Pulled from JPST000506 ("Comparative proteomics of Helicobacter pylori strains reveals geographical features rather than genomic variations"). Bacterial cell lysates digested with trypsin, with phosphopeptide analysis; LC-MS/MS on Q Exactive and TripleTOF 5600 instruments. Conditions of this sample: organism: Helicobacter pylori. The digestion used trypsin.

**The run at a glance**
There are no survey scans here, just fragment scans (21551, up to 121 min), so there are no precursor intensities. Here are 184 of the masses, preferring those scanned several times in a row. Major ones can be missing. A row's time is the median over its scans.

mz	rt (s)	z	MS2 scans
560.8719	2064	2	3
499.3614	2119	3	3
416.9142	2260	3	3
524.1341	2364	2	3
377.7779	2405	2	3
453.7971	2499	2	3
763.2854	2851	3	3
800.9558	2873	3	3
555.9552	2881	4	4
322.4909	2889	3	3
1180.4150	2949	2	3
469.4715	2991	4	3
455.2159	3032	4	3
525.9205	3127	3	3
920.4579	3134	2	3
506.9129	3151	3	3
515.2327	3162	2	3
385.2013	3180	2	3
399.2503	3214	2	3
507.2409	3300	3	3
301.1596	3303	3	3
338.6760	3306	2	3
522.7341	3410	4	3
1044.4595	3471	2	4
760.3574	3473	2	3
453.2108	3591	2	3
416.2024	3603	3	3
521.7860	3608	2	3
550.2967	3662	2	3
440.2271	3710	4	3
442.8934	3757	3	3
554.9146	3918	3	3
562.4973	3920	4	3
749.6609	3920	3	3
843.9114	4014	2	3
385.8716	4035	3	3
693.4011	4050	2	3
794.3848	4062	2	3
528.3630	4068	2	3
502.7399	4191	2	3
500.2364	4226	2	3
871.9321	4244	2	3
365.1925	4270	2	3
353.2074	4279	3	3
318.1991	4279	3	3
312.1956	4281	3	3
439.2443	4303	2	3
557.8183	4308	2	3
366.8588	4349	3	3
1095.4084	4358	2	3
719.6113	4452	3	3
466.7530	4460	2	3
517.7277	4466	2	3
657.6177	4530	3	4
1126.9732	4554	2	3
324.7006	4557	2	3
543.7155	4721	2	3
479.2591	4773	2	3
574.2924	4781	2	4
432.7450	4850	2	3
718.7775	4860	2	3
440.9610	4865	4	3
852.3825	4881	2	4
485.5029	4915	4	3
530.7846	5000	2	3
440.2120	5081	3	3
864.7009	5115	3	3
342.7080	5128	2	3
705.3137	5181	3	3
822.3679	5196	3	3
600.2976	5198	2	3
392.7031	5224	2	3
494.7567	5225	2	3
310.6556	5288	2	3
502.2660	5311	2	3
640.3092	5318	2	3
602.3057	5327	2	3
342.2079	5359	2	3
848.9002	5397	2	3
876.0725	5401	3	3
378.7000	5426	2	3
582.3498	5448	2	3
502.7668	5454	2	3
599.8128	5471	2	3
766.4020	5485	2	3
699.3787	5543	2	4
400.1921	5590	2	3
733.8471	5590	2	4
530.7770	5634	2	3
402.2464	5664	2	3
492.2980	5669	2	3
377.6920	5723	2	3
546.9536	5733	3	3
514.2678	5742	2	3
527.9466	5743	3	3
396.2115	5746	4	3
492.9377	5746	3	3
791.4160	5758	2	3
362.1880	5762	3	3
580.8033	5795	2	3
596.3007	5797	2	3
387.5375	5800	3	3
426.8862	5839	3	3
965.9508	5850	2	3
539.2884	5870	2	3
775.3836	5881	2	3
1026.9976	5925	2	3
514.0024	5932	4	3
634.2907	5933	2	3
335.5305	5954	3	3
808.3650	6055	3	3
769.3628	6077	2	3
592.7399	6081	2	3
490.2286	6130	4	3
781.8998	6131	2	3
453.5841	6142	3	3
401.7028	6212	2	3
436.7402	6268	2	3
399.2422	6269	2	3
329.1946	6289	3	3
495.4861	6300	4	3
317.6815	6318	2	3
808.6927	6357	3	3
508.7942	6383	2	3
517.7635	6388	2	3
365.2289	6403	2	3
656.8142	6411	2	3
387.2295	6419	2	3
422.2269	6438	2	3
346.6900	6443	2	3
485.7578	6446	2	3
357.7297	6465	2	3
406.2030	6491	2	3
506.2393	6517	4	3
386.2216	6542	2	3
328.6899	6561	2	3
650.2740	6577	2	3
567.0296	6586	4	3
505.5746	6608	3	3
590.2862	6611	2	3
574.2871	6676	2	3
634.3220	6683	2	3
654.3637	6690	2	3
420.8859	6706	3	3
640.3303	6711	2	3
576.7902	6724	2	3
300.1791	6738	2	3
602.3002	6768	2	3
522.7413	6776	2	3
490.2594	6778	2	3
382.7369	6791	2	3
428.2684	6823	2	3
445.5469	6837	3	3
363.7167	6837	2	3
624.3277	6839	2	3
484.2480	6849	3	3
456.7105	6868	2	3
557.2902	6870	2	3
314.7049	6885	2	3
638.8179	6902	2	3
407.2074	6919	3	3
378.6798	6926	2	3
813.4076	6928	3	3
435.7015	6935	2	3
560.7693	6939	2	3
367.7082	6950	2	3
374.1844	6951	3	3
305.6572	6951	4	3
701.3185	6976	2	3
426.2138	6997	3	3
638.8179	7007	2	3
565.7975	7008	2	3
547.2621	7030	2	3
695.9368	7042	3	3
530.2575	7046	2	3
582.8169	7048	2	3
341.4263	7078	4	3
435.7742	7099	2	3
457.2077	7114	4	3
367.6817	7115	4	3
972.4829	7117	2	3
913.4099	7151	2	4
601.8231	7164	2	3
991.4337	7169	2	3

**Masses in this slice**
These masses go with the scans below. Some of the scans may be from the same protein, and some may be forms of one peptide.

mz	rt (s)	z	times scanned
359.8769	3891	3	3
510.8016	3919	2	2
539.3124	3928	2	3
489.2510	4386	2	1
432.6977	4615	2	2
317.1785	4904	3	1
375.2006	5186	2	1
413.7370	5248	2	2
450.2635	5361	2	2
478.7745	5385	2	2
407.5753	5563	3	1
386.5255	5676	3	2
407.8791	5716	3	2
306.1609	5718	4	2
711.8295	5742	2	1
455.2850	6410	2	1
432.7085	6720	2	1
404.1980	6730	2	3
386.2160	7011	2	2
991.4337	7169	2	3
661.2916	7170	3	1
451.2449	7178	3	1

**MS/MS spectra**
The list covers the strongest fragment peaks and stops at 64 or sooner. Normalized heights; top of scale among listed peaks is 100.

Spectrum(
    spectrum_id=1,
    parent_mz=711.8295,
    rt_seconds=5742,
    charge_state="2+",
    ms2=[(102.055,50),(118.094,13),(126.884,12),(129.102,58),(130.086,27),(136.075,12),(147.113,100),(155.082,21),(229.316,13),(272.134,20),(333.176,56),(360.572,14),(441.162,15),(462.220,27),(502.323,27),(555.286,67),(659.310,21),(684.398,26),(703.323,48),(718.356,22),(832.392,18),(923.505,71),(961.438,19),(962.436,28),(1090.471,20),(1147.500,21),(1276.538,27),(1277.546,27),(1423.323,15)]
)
Fragment matches: 147.113: y1 +K, 333.176: y3 +GE, 462.220: y4 +E, 272.134: b2 +RD, 555.286: b5 +SPV, 718.356: b6 +Y, 832.392: b7 +N, 961.438: b8 +E, 1090.471: b9 +E, 1147.500: b10 +G, 1276.538: b11 +E, 129.102: y1-H2O, 130.086: y1-NH3, 703.323: prec-NH3++, 102.055: imm. E, 136.075: imm. Y, 1277.546: b11 M+1
Best match: RDSPVYNEEGEK (99%)

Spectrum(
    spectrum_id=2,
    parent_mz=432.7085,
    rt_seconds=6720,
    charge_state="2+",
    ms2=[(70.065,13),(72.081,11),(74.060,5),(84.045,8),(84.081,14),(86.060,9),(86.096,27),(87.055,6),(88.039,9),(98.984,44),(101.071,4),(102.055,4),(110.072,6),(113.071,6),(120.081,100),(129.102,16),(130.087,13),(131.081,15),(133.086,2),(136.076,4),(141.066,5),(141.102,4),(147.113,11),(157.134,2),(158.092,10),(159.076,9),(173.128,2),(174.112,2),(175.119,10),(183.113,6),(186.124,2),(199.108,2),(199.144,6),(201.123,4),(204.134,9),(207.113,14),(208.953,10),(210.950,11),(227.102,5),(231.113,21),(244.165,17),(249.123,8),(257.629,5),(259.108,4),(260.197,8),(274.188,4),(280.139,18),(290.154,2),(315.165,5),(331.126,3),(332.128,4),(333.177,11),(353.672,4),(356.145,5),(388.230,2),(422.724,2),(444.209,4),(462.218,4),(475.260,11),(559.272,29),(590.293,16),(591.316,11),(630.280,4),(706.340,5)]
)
Fragment matches: 147.113: y1 +K, 333.177: y2 +E(cam), 462.218: y3 +E, 559.272: y4 +P, 280.139: y4++, 706.340: y5 +F, 353.672: y5++, 159.076: b2 +AS, 129.102: y1-H2O, 130.087: y1-NH3, 315.165: y2-H2O, 444.209: y3-H2O, 141.066: b2-H2O, 131.081: a2, 70.065: imm. P, 84.045: imm. E-H2O, 84.081: imm. K-NH3, 102.055: imm. E, 120.081: imm. F
Best match: ASFPEE(cam)K (75%)

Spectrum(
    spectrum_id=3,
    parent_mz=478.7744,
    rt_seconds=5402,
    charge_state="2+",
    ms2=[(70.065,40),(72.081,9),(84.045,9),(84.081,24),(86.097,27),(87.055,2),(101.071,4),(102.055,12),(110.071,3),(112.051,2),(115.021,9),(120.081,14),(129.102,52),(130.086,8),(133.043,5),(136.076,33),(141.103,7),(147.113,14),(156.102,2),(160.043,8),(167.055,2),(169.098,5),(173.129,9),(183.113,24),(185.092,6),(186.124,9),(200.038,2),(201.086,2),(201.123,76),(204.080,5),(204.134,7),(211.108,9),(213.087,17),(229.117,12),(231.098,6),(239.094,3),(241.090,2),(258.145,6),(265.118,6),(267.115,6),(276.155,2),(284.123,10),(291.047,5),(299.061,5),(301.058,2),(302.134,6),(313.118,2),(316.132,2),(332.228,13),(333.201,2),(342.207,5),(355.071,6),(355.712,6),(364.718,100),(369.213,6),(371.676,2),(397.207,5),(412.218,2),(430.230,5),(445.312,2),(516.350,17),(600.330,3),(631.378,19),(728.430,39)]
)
Fragment matches: 147.113: y1 +K, 332.228: y2 +K(cam), 445.312: y3 +I, 516.350: y4 +A, 631.378: y5 +D, 728.430: y6 +P, 364.718: y6++, 229.117: b2 +EV, 129.102: y1-H2O, 130.086: y1-NH3, 355.712: y6-H2O++, 211.108: b2-H2O, 397.207: b7-NH3++, 102.055: a1, 201.123: a2, 185.092: internal PD-CO, 213.087: internal PD, 284.123: internal PDA, 70.065: imm. P, 72.081: imm. V, 84.045: imm. E-H2O, 84.081: imm. K-NH3, 86.097: imm. L/I
Best match: EVPDAIK(cam)K (75%)

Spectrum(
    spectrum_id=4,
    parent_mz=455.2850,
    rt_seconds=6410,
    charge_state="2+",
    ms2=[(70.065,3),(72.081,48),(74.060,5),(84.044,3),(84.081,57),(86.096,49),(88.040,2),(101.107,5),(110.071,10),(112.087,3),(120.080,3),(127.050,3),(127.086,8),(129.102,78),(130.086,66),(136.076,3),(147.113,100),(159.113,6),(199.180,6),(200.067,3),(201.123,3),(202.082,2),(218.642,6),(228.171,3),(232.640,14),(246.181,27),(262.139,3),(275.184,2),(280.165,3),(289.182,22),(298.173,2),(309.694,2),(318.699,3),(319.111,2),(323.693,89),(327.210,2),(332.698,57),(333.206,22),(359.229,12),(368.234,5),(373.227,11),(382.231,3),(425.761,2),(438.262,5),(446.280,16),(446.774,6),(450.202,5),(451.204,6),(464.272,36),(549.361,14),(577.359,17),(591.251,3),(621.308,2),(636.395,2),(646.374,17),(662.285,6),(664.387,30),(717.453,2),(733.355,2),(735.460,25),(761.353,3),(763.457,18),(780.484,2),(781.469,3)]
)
Fragment matches: 147.113: y1 +K, 246.181: y2 +V, 327.210: b2 +(cam)-RL, 464.272: b3 +H, 577.359: b4 +L, 289.182: b4++, 664.387: b5 +S, 332.698: b5++, 763.457: b6 +V, 382.231: b6++, 129.102: y1-H2O, 130.086: y1-NH3, 228.171: y2-H2O, 646.374: b5-H2O, 323.693: b5-H2O++, 373.227: b6-H2O++, 549.361: a4, 636.395: a5, 735.460: a6, 446.280: prec-H2O++, 446.774: prec-NH3++, 201.123: internal LS, 72.081: imm. V, 84.081: imm. K-NH3, 86.096: imm. L/I, 101.107: imm. K, 110.071: imm. H, 112.087: imm. R-NH3
Best match: (cam)-RLHLSVK (40%); RLH(cam)LSVK (5%)
The doubt is over which residue is modified.

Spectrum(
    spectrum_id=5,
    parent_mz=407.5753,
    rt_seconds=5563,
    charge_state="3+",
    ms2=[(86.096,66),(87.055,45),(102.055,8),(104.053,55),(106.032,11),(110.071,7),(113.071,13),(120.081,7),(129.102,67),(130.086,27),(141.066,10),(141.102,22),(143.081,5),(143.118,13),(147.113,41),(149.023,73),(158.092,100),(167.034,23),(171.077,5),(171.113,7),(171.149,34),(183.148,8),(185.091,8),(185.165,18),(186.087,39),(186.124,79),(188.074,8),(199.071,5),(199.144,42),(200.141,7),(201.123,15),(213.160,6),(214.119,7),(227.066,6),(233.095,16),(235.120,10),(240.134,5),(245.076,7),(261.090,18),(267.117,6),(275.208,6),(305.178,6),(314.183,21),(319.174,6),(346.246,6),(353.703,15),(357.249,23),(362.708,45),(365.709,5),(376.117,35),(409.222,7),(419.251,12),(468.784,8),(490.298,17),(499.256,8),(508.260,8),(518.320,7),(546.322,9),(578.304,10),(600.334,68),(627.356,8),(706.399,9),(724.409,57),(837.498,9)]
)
Fragment matches: 147.113: y1 +K, 275.208: y2 +K, 490.298: y5 +GTG, 627.356: y6 +H, 314.183: y6++, 724.409: y7 +P, 362.708: y7++, 837.498: y8 +L, 419.251: y8++, 468.784: y9++ +V, 518.320: y10++ +V, 186.087: b2 +(cam)-GA, 129.102: y1-H2O, 130.086: y1-NH3, 305.178: y6-H2O++, 706.399: y7-H2O, 353.703: y7-H2O++, 87.055: a1, 158.092: a2, 143.118: internal AV-CO, 171.113: internal AV, 171.149: internal VV-CO, 185.165: internal VL-CO, 186.124: internal GK, 199.144: internal VV, 213.160: internal VL, 235.120: internal PH, 578.304: internal PHGTGK, 86.096: imm. L/I, 110.071: imm. H
Best match: (cam)-GAVVLPHGTGKK (70%)

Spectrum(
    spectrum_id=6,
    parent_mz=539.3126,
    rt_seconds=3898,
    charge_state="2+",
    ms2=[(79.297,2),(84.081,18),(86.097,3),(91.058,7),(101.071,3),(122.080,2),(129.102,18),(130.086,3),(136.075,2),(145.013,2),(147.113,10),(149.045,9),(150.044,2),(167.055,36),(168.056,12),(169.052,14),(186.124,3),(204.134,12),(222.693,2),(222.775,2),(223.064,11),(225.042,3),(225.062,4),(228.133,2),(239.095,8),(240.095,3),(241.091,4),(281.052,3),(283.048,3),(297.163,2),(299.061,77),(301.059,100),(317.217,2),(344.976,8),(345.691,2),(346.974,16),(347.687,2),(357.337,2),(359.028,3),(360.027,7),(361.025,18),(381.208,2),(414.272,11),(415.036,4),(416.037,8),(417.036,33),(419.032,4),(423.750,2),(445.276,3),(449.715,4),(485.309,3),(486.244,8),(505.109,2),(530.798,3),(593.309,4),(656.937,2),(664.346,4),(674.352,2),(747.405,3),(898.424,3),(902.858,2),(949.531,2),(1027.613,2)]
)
Fragment matches: 147.113: y1 +K, 204.134: y2 +G, 317.217: y3 +I, 414.272: y4 +P, 485.309: y5 +A, 949.531: y9, 186.124: b2 +KG, 593.309: b5 +NVH(cam), 297.163: b5++, 664.346: b6 +A, 381.208: b7++ +P, 129.102: y1-H2O, 130.086: y1-NH3, 530.798: prec-NH3++, 84.081: imm. K-NH3, 86.097: imm. L/I
Best match: KGNVH(cam)APIGK (35%)

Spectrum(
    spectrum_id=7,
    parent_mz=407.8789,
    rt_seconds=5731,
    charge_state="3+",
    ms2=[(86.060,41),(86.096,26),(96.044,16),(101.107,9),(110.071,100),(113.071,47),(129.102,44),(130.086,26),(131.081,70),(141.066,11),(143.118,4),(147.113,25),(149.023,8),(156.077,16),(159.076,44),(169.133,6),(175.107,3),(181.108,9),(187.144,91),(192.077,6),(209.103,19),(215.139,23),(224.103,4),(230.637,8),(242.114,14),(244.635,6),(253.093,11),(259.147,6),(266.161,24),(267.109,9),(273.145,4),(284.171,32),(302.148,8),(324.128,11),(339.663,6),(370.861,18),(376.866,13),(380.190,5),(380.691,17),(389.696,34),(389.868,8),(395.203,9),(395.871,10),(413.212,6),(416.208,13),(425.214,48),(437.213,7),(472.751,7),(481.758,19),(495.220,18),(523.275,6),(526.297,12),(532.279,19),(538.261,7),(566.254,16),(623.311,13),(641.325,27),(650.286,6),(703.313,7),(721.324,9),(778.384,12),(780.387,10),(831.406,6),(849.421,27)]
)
Fragment matches: 147.113: y1 +K, 284.171: y2 +H, 413.212: y3 +E, 526.297: y4 +I, 641.325: y5 +D, 778.384: y6 +H, 389.696: y6++, 849.421: y7 +A, 425.214: y7++, 481.758: y8++ +I, 532.279: y9++ +T, 159.076: b2 +GT, 538.261: b10++, 129.102: y1-H2O, 130.086: y1-NH3, 266.161: y2-H2O, 395.203: y3-H2O, 623.311: y5-H2O, 380.691: y6-H2O++, 831.406: y7-H2O, 416.208: y7-H2O++, 472.751: y8-H2O++, 523.275: y9-H2O++, 141.066: b2-H2O, 242.114: b3-H2O, 339.663: b7-H2O++, 131.081: a2, 181.108: internal AH-CO, 187.144: internal TI-CO, 209.103: internal AH, 215.139: internal TI, 253.093: internal HD, 267.109: internal EH, 324.128: internal AHD, 380.190: internal IEH, 437.213: internal IAHD, 495.220: internal HDIE, 86.096: imm. L/I, 101.107: imm. K, 110.071: imm. H
Best match: GTTIAHDIEHK (99%)

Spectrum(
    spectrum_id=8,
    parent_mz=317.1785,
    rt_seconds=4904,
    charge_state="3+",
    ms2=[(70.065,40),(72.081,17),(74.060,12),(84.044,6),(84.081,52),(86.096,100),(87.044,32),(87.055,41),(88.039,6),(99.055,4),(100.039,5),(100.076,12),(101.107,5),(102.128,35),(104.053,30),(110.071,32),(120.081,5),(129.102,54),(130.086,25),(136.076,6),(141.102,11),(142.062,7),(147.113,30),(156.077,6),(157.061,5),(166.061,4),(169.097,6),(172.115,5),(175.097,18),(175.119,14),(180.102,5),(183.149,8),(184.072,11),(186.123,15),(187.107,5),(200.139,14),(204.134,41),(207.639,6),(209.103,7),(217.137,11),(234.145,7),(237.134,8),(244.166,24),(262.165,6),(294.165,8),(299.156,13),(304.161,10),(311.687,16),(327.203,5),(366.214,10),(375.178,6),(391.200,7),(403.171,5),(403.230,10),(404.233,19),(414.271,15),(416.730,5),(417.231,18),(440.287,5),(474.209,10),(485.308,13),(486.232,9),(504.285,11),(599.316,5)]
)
Fragment matches: 147.113: y1 +K, 74.060: y1++, 204.134: y2 +G, 414.271: y4 +PI, 207.639: y4++, 485.308: y5 +A, 311.687: y6++ +H, 129.102: y1-H2O, 130.086: y1-NH3, 186.123: y2-H2O, 187.107: y2-NH3, 87.055: a1, 70.065: imm. P, 72.081: imm. V, 84.081: imm. K-NH3, 86.096: imm. L/I, 101.107: imm. K, 110.071: imm. H
Best match: (cam)-GNVHAPIGK (65%)

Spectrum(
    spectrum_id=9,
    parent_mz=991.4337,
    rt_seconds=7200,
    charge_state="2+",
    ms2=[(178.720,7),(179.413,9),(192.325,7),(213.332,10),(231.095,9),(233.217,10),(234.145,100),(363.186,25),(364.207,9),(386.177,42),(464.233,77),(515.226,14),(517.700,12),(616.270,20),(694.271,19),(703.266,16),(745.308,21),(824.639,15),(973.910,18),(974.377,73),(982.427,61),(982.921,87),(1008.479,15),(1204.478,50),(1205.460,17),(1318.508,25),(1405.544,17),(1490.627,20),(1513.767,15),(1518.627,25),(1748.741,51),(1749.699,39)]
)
Fragment matches: 234.145: y2 +SK, 363.186: y3 +E, 464.233: y4 +T, 386.177: b3 +RND, 515.226: b4 +E, 616.270: b5 +T, 745.308: b6 +E, 1518.627: b13, 1748.741: b15 +TE, 1490.627: a13, 982.427: prec-H2O++, 982.921: prec-NH3++, 231.095: internal ET
Best match: RNDETENETENSVTESK (90%)

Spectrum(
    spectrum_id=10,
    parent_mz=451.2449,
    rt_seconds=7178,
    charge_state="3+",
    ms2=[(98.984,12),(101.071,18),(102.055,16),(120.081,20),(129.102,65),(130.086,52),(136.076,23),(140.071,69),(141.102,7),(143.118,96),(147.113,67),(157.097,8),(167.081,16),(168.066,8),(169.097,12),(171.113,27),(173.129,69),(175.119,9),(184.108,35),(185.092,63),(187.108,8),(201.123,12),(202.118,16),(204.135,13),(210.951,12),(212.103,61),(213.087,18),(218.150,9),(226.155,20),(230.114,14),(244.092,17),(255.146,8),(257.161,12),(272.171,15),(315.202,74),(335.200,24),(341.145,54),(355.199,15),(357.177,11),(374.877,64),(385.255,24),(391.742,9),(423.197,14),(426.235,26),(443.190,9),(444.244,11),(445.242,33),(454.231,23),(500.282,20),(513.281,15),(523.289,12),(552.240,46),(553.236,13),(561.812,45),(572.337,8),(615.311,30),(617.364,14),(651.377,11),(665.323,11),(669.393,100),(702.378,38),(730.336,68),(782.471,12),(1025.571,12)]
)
Fragment matches: 147.113: y1 +K, 218.150: y2 +A, 315.202: y3 +P, 444.244: y4 +E, 572.337: y5 +K, 669.393: y6 +P, 335.200: y6++, 782.471: y7 +L, 391.742: y7++, 1025.571: y9 +NE, 513.281: y9++, 561.812: y10++ +P, 374.877: y10+++, 230.114: b2 +QT, 129.102: y1-H2O, 130.086: y1-NH3, 201.123: y2-NH3, 426.235: y4-H2O, 651.377: y6-H2O, 212.103: b2-H2O, 213.087: b2-NH3, 423.197: b4-H2O, 552.240: b5-H2O, 665.323: b6-H2O, 101.071: a1, 202.118: a2, 445.242: prec-H2O+++, 141.102: internal PA-CO, 169.097: internal PA, 226.155: internal PK, 244.092: internal NE, 341.145: internal PNE, 355.199: internal PKE, 357.177: internal NEL, 454.231: internal PNEL, 523.289: internal PKEPA, 102.055: imm. E
Best match: QTPNELPKEPAK (99%)

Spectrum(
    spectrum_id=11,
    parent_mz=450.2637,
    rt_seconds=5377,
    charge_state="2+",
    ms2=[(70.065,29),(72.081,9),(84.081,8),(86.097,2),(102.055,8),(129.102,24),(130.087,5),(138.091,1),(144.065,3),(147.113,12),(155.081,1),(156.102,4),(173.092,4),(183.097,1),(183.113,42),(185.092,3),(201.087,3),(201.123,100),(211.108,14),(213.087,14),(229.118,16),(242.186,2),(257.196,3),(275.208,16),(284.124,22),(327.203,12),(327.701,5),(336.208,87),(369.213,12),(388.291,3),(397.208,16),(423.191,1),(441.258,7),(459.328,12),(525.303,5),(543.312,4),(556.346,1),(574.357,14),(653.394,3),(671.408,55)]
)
Fragment matches: 147.113: y1 +K, 275.208: y2 +K, 388.291: y3 +I, 459.328: y4 +A, 574.357: y5 +D, 671.408: y6 +P, 336.208: y6++, 229.118: b2 +EV, 129.102: y1-H2O, 130.087: y1-NH3, 257.196: y2-H2O, 556.346: y5-H2O, 653.394: y6-H2O, 327.203: y6-H2O++, 211.108: b2-H2O, 423.191: b4-H2O, 102.055: a1, 201.123: a2, 441.258: prec-H2O++, 185.092: internal PD-CO, 213.087: internal PD, 242.186: internal IK, 284.124: internal PDA, 397.208: internal PDAI, 525.303: internal PDAIK, 70.065: imm. P, 72.081: imm. V, 84.081: imm. K-NH3, 86.097: imm. L/I
Best match: EVPDAIKK (99%)

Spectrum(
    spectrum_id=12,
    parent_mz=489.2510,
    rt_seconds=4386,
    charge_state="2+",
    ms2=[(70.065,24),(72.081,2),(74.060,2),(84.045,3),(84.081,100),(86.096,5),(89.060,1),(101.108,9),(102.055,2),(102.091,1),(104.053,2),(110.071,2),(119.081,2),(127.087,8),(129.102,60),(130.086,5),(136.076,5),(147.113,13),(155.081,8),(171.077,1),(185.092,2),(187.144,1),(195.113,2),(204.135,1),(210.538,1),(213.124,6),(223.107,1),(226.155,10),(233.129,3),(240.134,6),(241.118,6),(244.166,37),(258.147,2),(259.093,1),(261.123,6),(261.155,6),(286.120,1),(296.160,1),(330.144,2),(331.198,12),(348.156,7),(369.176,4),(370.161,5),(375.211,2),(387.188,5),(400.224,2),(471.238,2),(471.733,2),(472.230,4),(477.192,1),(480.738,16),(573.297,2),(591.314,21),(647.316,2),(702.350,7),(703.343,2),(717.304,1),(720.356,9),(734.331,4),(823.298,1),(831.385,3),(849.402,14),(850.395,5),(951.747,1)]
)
Fragment matches: 147.113: y1 +K, 244.166: y2 +P, 331.198: y3 +S, 591.314: y5 +PY, 296.160: y5++, 720.356: y6 +E, 849.402: y7 +E, 258.147: b2 +KE, 387.188: b3 +E, 734.331: b6 +PYS, 831.385: b7 +P, 129.102: y1-H2O, 130.086: y1-NH3, 226.155: y2-H2O, 702.350: y6-H2O, 240.134: b2-H2O, 241.118: b2-NH3, 369.176: b3-H2O, 370.161: b3-NH3, 717.304: b6-NH3, 101.108: a1, 480.738: prec-NH3++, 185.092: internal SP, 233.129: internal PY-CO, 259.093: internal EE, 261.123: internal PY, 330.144: internal PYS-H2O, 348.156: internal PYS, 70.065: imm. P, 84.045: imm. E-H2O, 84.081: imm. K-NH3, 102.055: imm. E, 136.076: imm. Y
Best match: KEEPYSPK (99%)

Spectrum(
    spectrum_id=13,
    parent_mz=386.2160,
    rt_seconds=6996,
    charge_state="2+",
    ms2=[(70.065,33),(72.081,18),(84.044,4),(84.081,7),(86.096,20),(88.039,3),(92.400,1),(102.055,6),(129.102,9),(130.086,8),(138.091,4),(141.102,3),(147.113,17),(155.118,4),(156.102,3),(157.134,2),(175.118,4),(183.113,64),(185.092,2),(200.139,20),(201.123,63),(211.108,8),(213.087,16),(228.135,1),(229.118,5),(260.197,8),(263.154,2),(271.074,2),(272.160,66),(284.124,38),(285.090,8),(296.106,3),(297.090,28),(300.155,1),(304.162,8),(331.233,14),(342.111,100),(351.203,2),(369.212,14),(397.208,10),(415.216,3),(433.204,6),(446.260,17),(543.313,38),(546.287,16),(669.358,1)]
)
Against scan 11, the neutral mass is about 128.10 Da lighter. The peaks in common include scan 11's b2 and y1. Moved by the same mass, divided by the ion's charge: that scan's y3 to 260.197 (y2 here), y4 to 331.233 (y3 here), y5 to 446.260 (y4 here), y6 to 543.313 (y5 here), y6++ to 272.160 (y5++ here).
Fragment matches: 147.113: y1 +K, 260.197: y2 +I, 331.233: y3 +A, 446.260: y4 +D, 543.313: y5 +P, 272.160: y5++, 229.118: b2 +EV, 129.102: y1-H2O, 130.086: y1-NH3, 263.154: y5-H2O++, 211.108: b2-H2O, 102.055: a1, 201.123: a2, 185.092: internal PD-CO, 213.087: internal PD, 284.124: internal PDA, 300.155: internal DAI, 397.208: internal PDAI, 70.065: imm. P, 72.081: imm. V, 84.044: imm. E-H2O, 84.081: imm. K-NH3, 86.096: imm. L/I, 88.039: imm. D
Best match: EVPDAIK (95%)

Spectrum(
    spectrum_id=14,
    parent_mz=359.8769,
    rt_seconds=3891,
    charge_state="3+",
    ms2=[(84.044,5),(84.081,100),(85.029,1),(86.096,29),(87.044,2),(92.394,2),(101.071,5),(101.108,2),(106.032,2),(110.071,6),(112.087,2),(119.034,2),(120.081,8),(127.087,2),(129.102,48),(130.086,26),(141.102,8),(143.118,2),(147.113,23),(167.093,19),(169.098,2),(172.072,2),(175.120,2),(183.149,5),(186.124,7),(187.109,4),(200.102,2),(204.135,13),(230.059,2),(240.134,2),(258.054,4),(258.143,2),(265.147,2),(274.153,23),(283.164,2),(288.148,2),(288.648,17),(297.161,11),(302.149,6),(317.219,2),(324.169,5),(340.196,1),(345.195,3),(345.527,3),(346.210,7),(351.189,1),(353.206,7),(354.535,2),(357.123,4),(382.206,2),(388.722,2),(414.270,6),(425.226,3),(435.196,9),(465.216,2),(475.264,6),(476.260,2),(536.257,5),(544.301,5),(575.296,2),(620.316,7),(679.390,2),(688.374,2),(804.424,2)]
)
Fragment matches: 147.113: y1 +K, 204.135: y2 +G, 317.219: y3 +I, 414.270: y4 +P, 679.390: y6 +H(cam)A, 340.196: y6++, 475.264: y9++ +GNV, 186.124: b2 +KG, 297.161: b5++ +NVH(cam), 129.102: y1-H2O, 130.086: y1-NH3, 187.109: y2-NH3, 169.098: b2-NH3, 382.206: b4-NH3, 288.648: b5-NH3++, 324.169: b6-NH3++, 101.108: a1, 476.260: internal H(cam)API, 84.081: imm. K-NH3, 86.096: imm. L/I, 110.071: imm. H
Best match: KGNVH(cam)APIGK (90%)

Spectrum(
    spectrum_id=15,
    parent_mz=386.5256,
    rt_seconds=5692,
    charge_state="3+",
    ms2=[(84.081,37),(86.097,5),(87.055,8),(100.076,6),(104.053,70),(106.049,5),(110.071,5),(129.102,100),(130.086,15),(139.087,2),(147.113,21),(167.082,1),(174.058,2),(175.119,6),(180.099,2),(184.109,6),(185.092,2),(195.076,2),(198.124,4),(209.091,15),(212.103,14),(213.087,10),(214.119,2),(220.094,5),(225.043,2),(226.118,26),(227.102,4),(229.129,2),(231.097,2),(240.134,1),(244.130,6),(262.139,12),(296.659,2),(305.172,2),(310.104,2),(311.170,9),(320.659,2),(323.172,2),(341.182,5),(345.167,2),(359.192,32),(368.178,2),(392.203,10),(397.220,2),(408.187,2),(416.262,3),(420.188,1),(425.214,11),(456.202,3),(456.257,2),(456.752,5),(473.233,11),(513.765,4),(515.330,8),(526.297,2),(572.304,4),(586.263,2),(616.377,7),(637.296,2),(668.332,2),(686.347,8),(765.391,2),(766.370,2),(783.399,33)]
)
Fragment matches: 147.113: y1 +K, 262.139: y2 +D, 359.192: y3 +P, 180.099: y3++, 473.233: y4 +N, 572.304: y5 +V, 686.347: y6 +N, 783.399: y7 +P, 392.203: y7++, 513.765: y9++ +DK, 586.263: b5, 129.102: y1-H2O, 130.086: y1-NH3, 244.130: y2-H2O, 341.182: y3-H2O, 668.332: y6-H2O, 765.391: y7-H2O, 766.370: y7-NH3, 184.109: internal PN-CO, 185.092: internal PD-CO, 212.103: internal PN, 213.087: internal PD, 214.119: internal NV, 311.170: internal PNV, 425.214: internal PNVN, 637.296: internal PNVNPD, 84.081: imm. K-NH3, 87.055: imm. N, 104.053: imm. M
Best match: MDKPNVNPDK (99%)

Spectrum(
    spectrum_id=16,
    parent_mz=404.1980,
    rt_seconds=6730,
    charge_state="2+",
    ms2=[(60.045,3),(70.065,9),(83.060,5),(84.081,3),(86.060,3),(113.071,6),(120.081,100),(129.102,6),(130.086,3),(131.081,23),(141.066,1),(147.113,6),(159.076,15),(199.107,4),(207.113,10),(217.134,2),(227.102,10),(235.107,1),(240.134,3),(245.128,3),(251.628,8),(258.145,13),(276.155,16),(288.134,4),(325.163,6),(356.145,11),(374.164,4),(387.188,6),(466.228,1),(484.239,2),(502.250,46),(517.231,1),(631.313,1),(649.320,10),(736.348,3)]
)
Fragment matches: 147.113: y1 +K, 276.155: y2 +E, 502.250: y4 +PE, 251.628: y4++, 649.320: y5 +F, 325.163: y5++, 736.348: y6 +S, 159.076: b2 +AS, 129.102: y1-H2O, 130.086: y1-NH3, 258.145: y2-H2O, 387.188: y3-H2O, 484.239: y4-H2O, 631.313: y5-H2O, 141.066: b2-H2O, 288.134: b3-H2O, 131.081: a2, 199.107: internal PE-CO, 207.113: internal SF-CO, 217.134: internal FP-CO, 227.102: internal PE, 235.107: internal SF, 245.128: internal FP, 356.145: internal PEE, 60.045: imm. S, 70.065: imm. P, 84.081: imm. K-NH3, 120.081: imm. F
Best match: ASFPEEK (98%)

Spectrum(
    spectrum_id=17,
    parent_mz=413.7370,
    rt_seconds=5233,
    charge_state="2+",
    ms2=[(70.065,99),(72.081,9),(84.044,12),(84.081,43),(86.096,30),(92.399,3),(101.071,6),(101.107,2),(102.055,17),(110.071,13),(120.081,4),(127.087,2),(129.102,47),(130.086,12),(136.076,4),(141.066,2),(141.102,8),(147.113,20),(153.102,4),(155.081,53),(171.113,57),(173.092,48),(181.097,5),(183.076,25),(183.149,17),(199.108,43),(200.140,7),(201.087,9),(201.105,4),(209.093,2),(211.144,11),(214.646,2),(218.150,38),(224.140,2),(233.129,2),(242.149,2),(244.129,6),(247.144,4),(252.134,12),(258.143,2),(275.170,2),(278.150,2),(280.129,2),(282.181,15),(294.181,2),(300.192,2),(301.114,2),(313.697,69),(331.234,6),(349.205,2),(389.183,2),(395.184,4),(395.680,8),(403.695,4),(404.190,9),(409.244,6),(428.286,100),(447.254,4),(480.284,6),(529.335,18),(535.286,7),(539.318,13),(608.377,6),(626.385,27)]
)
Fragment matches: 147.113: y1 +K, 218.150: y2 +A, 331.234: y3 +I, 428.286: y4 +P, 214.646: y4++, 529.335: y5 +T, 626.385: y6 +P, 313.697: y6++, 201.087: b2 +EA, 129.102: y1-H2O, 130.086: y1-NH3, 200.140: y2-H2O, 608.377: y6-H2O, 183.076: b2-H2O, 280.129: b3-H2O, 102.055: a1, 173.092: a2, 171.113: internal PT-CO, 181.097: internal PT-H2O, 183.149: internal PI-CO, 199.108: internal PT, 211.144: internal PI, 282.181: internal PIA, 409.244: internal PTPI, 480.284: internal PTPIA, 70.065: imm. P, 84.044: imm. E-H2O, 84.081: imm. K-NH3, 86.096: imm. L/I, 101.107: imm. K
Best match: EAPTPIAK (99%)

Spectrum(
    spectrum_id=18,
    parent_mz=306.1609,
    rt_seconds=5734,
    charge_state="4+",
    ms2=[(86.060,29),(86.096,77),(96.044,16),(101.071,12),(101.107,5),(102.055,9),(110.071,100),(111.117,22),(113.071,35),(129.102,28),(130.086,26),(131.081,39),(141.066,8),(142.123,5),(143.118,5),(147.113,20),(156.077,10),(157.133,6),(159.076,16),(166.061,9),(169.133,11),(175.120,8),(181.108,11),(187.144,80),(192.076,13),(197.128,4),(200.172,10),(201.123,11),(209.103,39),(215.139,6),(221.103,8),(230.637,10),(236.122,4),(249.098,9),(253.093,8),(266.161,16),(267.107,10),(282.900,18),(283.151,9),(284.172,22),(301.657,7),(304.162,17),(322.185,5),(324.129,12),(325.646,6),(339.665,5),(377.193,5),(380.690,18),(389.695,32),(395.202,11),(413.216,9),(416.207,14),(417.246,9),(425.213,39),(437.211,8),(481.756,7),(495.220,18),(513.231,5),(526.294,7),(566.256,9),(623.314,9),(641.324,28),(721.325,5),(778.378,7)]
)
Same neutral mass as scan 7, at another charge and at about the same time. Shared peaks include scan 7's y2, y3, y4, y5, y6, y6++, y7++ and y8++.
Fragment matches: 147.113: y1 +K, 284.172: y2 +H, 413.216: y3 +E, 526.294: y4 +I, 641.324: y5 +D, 778.378: y6 +H, 389.695: y6++, 425.213: y7++ +A, 481.756: y8++ +I, 159.076: b2 +GT, 129.102: y1-H2O, 130.086: y1-NH3, 266.161: y2-H2O, 395.202: y3-H2O, 623.314: y5-H2O, 380.690: y6-H2O++, 416.207: y7-H2O++, 141.066: b2-H2O, 339.665: b7-H2O++, 131.081: a2, 301.657: prec-H2O++++, 181.108: internal AH-CO, 187.144: internal TI-CO, 197.128: internal TI-H2O, 209.103: internal AH, 215.139: internal TI, 249.098: internal EH-H2O, 253.093: internal HD, 267.107: internal EH, 322.185: internal IAH, 324.129: internal AHD, 437.211: internal IAHD, 495.220: internal HDIE, 86.096: imm. L/I, 101.107: imm. K, 102.055: imm. E, 110.071: imm. H
Best match: GTTIAHDIEHK (99%)

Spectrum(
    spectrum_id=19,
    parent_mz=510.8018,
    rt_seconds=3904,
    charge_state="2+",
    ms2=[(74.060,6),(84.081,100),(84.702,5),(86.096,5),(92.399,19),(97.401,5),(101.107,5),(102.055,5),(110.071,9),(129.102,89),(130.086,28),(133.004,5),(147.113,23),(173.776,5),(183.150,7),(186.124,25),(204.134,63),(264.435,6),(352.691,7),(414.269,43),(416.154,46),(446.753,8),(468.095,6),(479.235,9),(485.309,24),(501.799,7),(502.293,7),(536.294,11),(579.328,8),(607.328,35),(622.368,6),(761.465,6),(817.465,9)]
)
Against scan 14, the neutral mass is about 57.02 Da lighter. The peaks in common include that scan's b2, y1, y2 and y4. Moved by the same mass, divided by the ion's charge: that scan's y6 to 622.368, y9++ to 446.753.
Fragment matches: 147.113: y1 +K, 204.134: y2 +G, 414.269: y4 +PI, 485.309: y5 +A, 622.368: y6 +H, 446.753: y9++ +GNV, 186.124: b2 +KG, 536.294: b5 +NVH, 607.328: b6 +A, 352.691: b7++ +P, 817.465: b8 +I, 129.102: y1-H2O, 130.086: y1-NH3, 101.107: a1, 501.799: prec-H2O++, 502.293: prec-NH3++, 84.081: imm. K-NH3, 86.096: imm. L/I, 110.071: imm. H
Best match: KGNVHAPIGK (99%)

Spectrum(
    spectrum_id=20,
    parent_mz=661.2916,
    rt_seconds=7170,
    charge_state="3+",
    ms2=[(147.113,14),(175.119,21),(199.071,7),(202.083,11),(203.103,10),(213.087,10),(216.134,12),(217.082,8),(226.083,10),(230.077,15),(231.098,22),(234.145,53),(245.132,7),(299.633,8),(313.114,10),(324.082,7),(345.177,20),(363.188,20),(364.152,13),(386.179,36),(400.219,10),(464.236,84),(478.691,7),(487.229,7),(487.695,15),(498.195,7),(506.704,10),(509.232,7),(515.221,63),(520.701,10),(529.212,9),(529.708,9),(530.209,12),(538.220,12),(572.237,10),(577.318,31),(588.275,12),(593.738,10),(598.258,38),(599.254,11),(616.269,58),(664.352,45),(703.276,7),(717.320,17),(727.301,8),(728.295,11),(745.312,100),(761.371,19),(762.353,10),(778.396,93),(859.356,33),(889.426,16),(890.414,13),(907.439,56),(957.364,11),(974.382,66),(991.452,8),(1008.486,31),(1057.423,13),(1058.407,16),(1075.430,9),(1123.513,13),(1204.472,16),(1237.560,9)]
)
Same neutral mass as scan 9, at another charge. The peaks in common include that scan's b3, b4, b5, b6, y2, y3 and y4.
Fragment matches: 147.113: y1 +K, 234.145: y2 +S, 363.188: y3 +E, 464.236: y4 +T, 1123.513: y10, 1237.560: y11 +N, 386.179: b3 +RND, 515.221: b4 +E, 616.269: b5 +T, 745.312: b6 +E, 859.356: b7 +N, 216.134: y2-H2O, 345.177: y3-H2O, 498.195: b4-NH3, 598.258: b5-H2O, 299.633: b5-H2O++, 727.301: b6-H2O, 364.152: b6-H2O++, 487.229: a4, 588.275: a5, 717.320: a6, 199.071: internal ES-H2O, 202.083: internal NS, 203.103: internal ET-CO, 213.087: internal ET-H2O, 217.082: internal ES, 230.077: internal ND, 231.098: internal ET
Best match: RNDETENETENSVTESK (98%)

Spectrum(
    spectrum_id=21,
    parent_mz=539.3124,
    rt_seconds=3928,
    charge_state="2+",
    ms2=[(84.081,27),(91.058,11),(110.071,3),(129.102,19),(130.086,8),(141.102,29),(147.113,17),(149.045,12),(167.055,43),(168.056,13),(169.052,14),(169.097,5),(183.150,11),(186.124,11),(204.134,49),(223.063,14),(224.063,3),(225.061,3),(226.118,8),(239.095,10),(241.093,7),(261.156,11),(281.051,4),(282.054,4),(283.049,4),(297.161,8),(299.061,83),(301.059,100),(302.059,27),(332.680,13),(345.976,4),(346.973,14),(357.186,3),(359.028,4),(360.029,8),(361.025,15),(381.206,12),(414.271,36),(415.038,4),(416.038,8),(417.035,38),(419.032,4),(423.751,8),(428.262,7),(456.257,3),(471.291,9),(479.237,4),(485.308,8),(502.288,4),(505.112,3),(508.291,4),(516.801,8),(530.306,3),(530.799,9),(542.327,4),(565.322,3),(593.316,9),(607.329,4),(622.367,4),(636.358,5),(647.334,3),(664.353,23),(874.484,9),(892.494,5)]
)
Same neutral mass as scan 14, in a different charge state. A modification may sit on another residue here, which would move the fragments between the two sites. The peaks in common include that scan's b5++, y1, y2 and y4.
Fragment matches: 147.113: y1 +K, 204.134: y2 +G, 414.271: y4 +PI, 485.308: y5 +A, 622.367: y6 +H, 892.494: y9 +GNV, 357.186: b3 +K(cam)GN, 456.257: b4 +V, 593.316: b5 +H, 297.161: b5++, 664.353: b6 +A, 332.680: b6++, 381.206: b7++ +P, 874.484: b8 +I, 129.102: y1-H2O, 130.086: y1-NH3, 186.124: y2-H2O, 226.118: b2-NH3, 428.262: a4, 565.322: a5, 636.358: a6, 530.306: prec-H2O++, 530.799: prec-NH3++, 84.081: imm. K-NH3, 110.071: imm. H
Best match: K(cam)GNVHAPIGK (55%); (cam)-KGNVHAPIGK (15%)
The doubt is over which residue is modified.

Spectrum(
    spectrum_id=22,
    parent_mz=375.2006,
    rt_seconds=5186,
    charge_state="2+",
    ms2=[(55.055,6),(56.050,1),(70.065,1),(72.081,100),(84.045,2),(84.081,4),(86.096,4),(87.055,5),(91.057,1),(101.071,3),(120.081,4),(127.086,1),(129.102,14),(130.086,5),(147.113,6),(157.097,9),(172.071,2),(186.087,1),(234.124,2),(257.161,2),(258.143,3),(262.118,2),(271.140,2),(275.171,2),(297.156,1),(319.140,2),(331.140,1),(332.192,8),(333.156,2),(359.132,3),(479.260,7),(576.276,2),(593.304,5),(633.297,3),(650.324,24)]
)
Fragment matches: 147.113: y1 +K, 275.171: y2 +Q, 332.192: y3 +G, 479.260: y4 +F, 593.304: y5 +N, 297.156: y5++, 650.324: y6 +G, 157.097: b2 +VG, 271.140: b3 +N, 130.086: y1-NH3, 257.161: y2-H2O, 258.143: y2-NH3, 576.276: y5-NH3, 633.297: y6-NH3, 129.102: a2, 172.071: internal GN, 186.087: internal GQ, 234.124: internal NF-CO, 262.118: internal NF, 319.140: internal GNF, 333.156: internal FGQ, 72.081: imm. V, 84.045: imm. Q-NH3, 84.081: imm. K-NH3, 87.055: imm. N, 101.071: imm. Q, 120.081: imm. F
Best match: VGNFGQK (99%)

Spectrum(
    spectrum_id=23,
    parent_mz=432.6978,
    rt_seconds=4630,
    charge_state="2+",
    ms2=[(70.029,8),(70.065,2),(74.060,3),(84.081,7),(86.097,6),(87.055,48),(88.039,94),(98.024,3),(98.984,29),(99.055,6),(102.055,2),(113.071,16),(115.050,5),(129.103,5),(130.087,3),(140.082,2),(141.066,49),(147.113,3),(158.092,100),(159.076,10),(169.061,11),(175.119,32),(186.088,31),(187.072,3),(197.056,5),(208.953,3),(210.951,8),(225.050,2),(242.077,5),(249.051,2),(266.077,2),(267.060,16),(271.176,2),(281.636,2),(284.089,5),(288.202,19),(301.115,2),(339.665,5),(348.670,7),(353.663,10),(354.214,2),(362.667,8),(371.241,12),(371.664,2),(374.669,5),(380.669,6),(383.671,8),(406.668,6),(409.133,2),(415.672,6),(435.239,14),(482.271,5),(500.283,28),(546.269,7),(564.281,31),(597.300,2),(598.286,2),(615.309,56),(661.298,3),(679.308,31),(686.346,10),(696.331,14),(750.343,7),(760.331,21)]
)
Fragment matches: 175.119: y1 +R, 288.202: y2 +L, 435.239: y3 +M(ox), 564.281: y4 +E, 679.308: y5 +D, 750.343: y6 +A, 186.088: b2 +NA, 301.115: b3 +D, 271.176: y2-NH3, 371.241: y3-CH4SO, 500.283: y4-CH4SO, 546.269: y4-H2O, 615.309: y5-CH4SO, 661.298: y5-H2O, 686.346: y6-CH4SO, 169.061: b2-NH3, 284.089: b3-NH3, 87.055: a1, 158.092: a2, 159.076: internal AD-CO, 187.072: internal AD, 86.097: imm. L/I, 88.039: imm. D, 102.055: imm. E
Best match: NADEM(ox)LR (99%)

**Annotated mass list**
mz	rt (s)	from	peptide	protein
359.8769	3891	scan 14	KGNVH(cam)APIGK	rplA
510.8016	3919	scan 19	KGNVHAPIGK	rplA
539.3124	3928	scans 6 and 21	K(cam)GNVHAPIGK (uncertain)	rplA, if the peptide is right
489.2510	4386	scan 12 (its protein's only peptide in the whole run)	KEEPYSPK	Glycosyltransferase family 25 protein (A0AAE7ARY0) (rests on one peptide)
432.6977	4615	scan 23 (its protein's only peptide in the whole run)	NADEM(ox)LR	ahpC (rests on one peptide)
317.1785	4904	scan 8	(cam)-GNVHAPIGK (uncertain)	rplA, if the peptide is right
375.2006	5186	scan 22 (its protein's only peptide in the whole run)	VGNFGQK	3'-5' exonuclease (A0ABD7CCB3) (rests on one peptide)
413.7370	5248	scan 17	EAPTPIAK	infB
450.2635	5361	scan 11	EVPDAIKK	rpsE
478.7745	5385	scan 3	EVPDAIK(cam)K (uncertain)	rpsE, if the peptide is right
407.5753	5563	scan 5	(cam)-GAVVLPHGTGKK (uncertain)	rplA, if the peptide is right
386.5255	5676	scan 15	MDKPNVNPDK	infB
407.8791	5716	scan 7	GTTIAHDIEHK	rpsE
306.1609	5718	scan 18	GTTIAHDIEHK	rpsE
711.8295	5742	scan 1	RDSPVYNEEGEK	Sodium:proton antiporter (A0ABD7CCR9)
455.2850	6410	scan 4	(cam)-RLHLSVK (only a guess)	ndk, if the peptide is right
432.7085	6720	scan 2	ASFPEE(cam)K (uncertain)	rplA, if the peptide is right
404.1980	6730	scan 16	ASFPEEK	rplA
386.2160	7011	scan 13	EVPDAIK	rpsE
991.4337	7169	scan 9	RNDETENETENSVTESK	a variant or close relative of infB
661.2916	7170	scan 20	RNDETENETENSVTESK	a variant or close relative of infB
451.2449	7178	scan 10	QTPNELPKEPAK	secG

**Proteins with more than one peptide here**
- Scans 7, 11, 13 and 18: 3 peptides of Small ribosomal subunit protein uS5 (rpsE, P66572). These scans cover residues 53-60 and 76-86 of its 147 residues. Scan 3 may belong here too.
- Scans 9, 15, 17 and 20: 3 peptides of Translation initiation factor IF-2 (infB, P55972) or of its close relatives.
- Scans 14, 16 and 19: 2 peptides of Large ribosomal subunit protein uL1 (rplA, P56029). These scans cover residues 169-185 of its 234 residues. Scans 2, 5, 6, 8 and 21 may belong here too.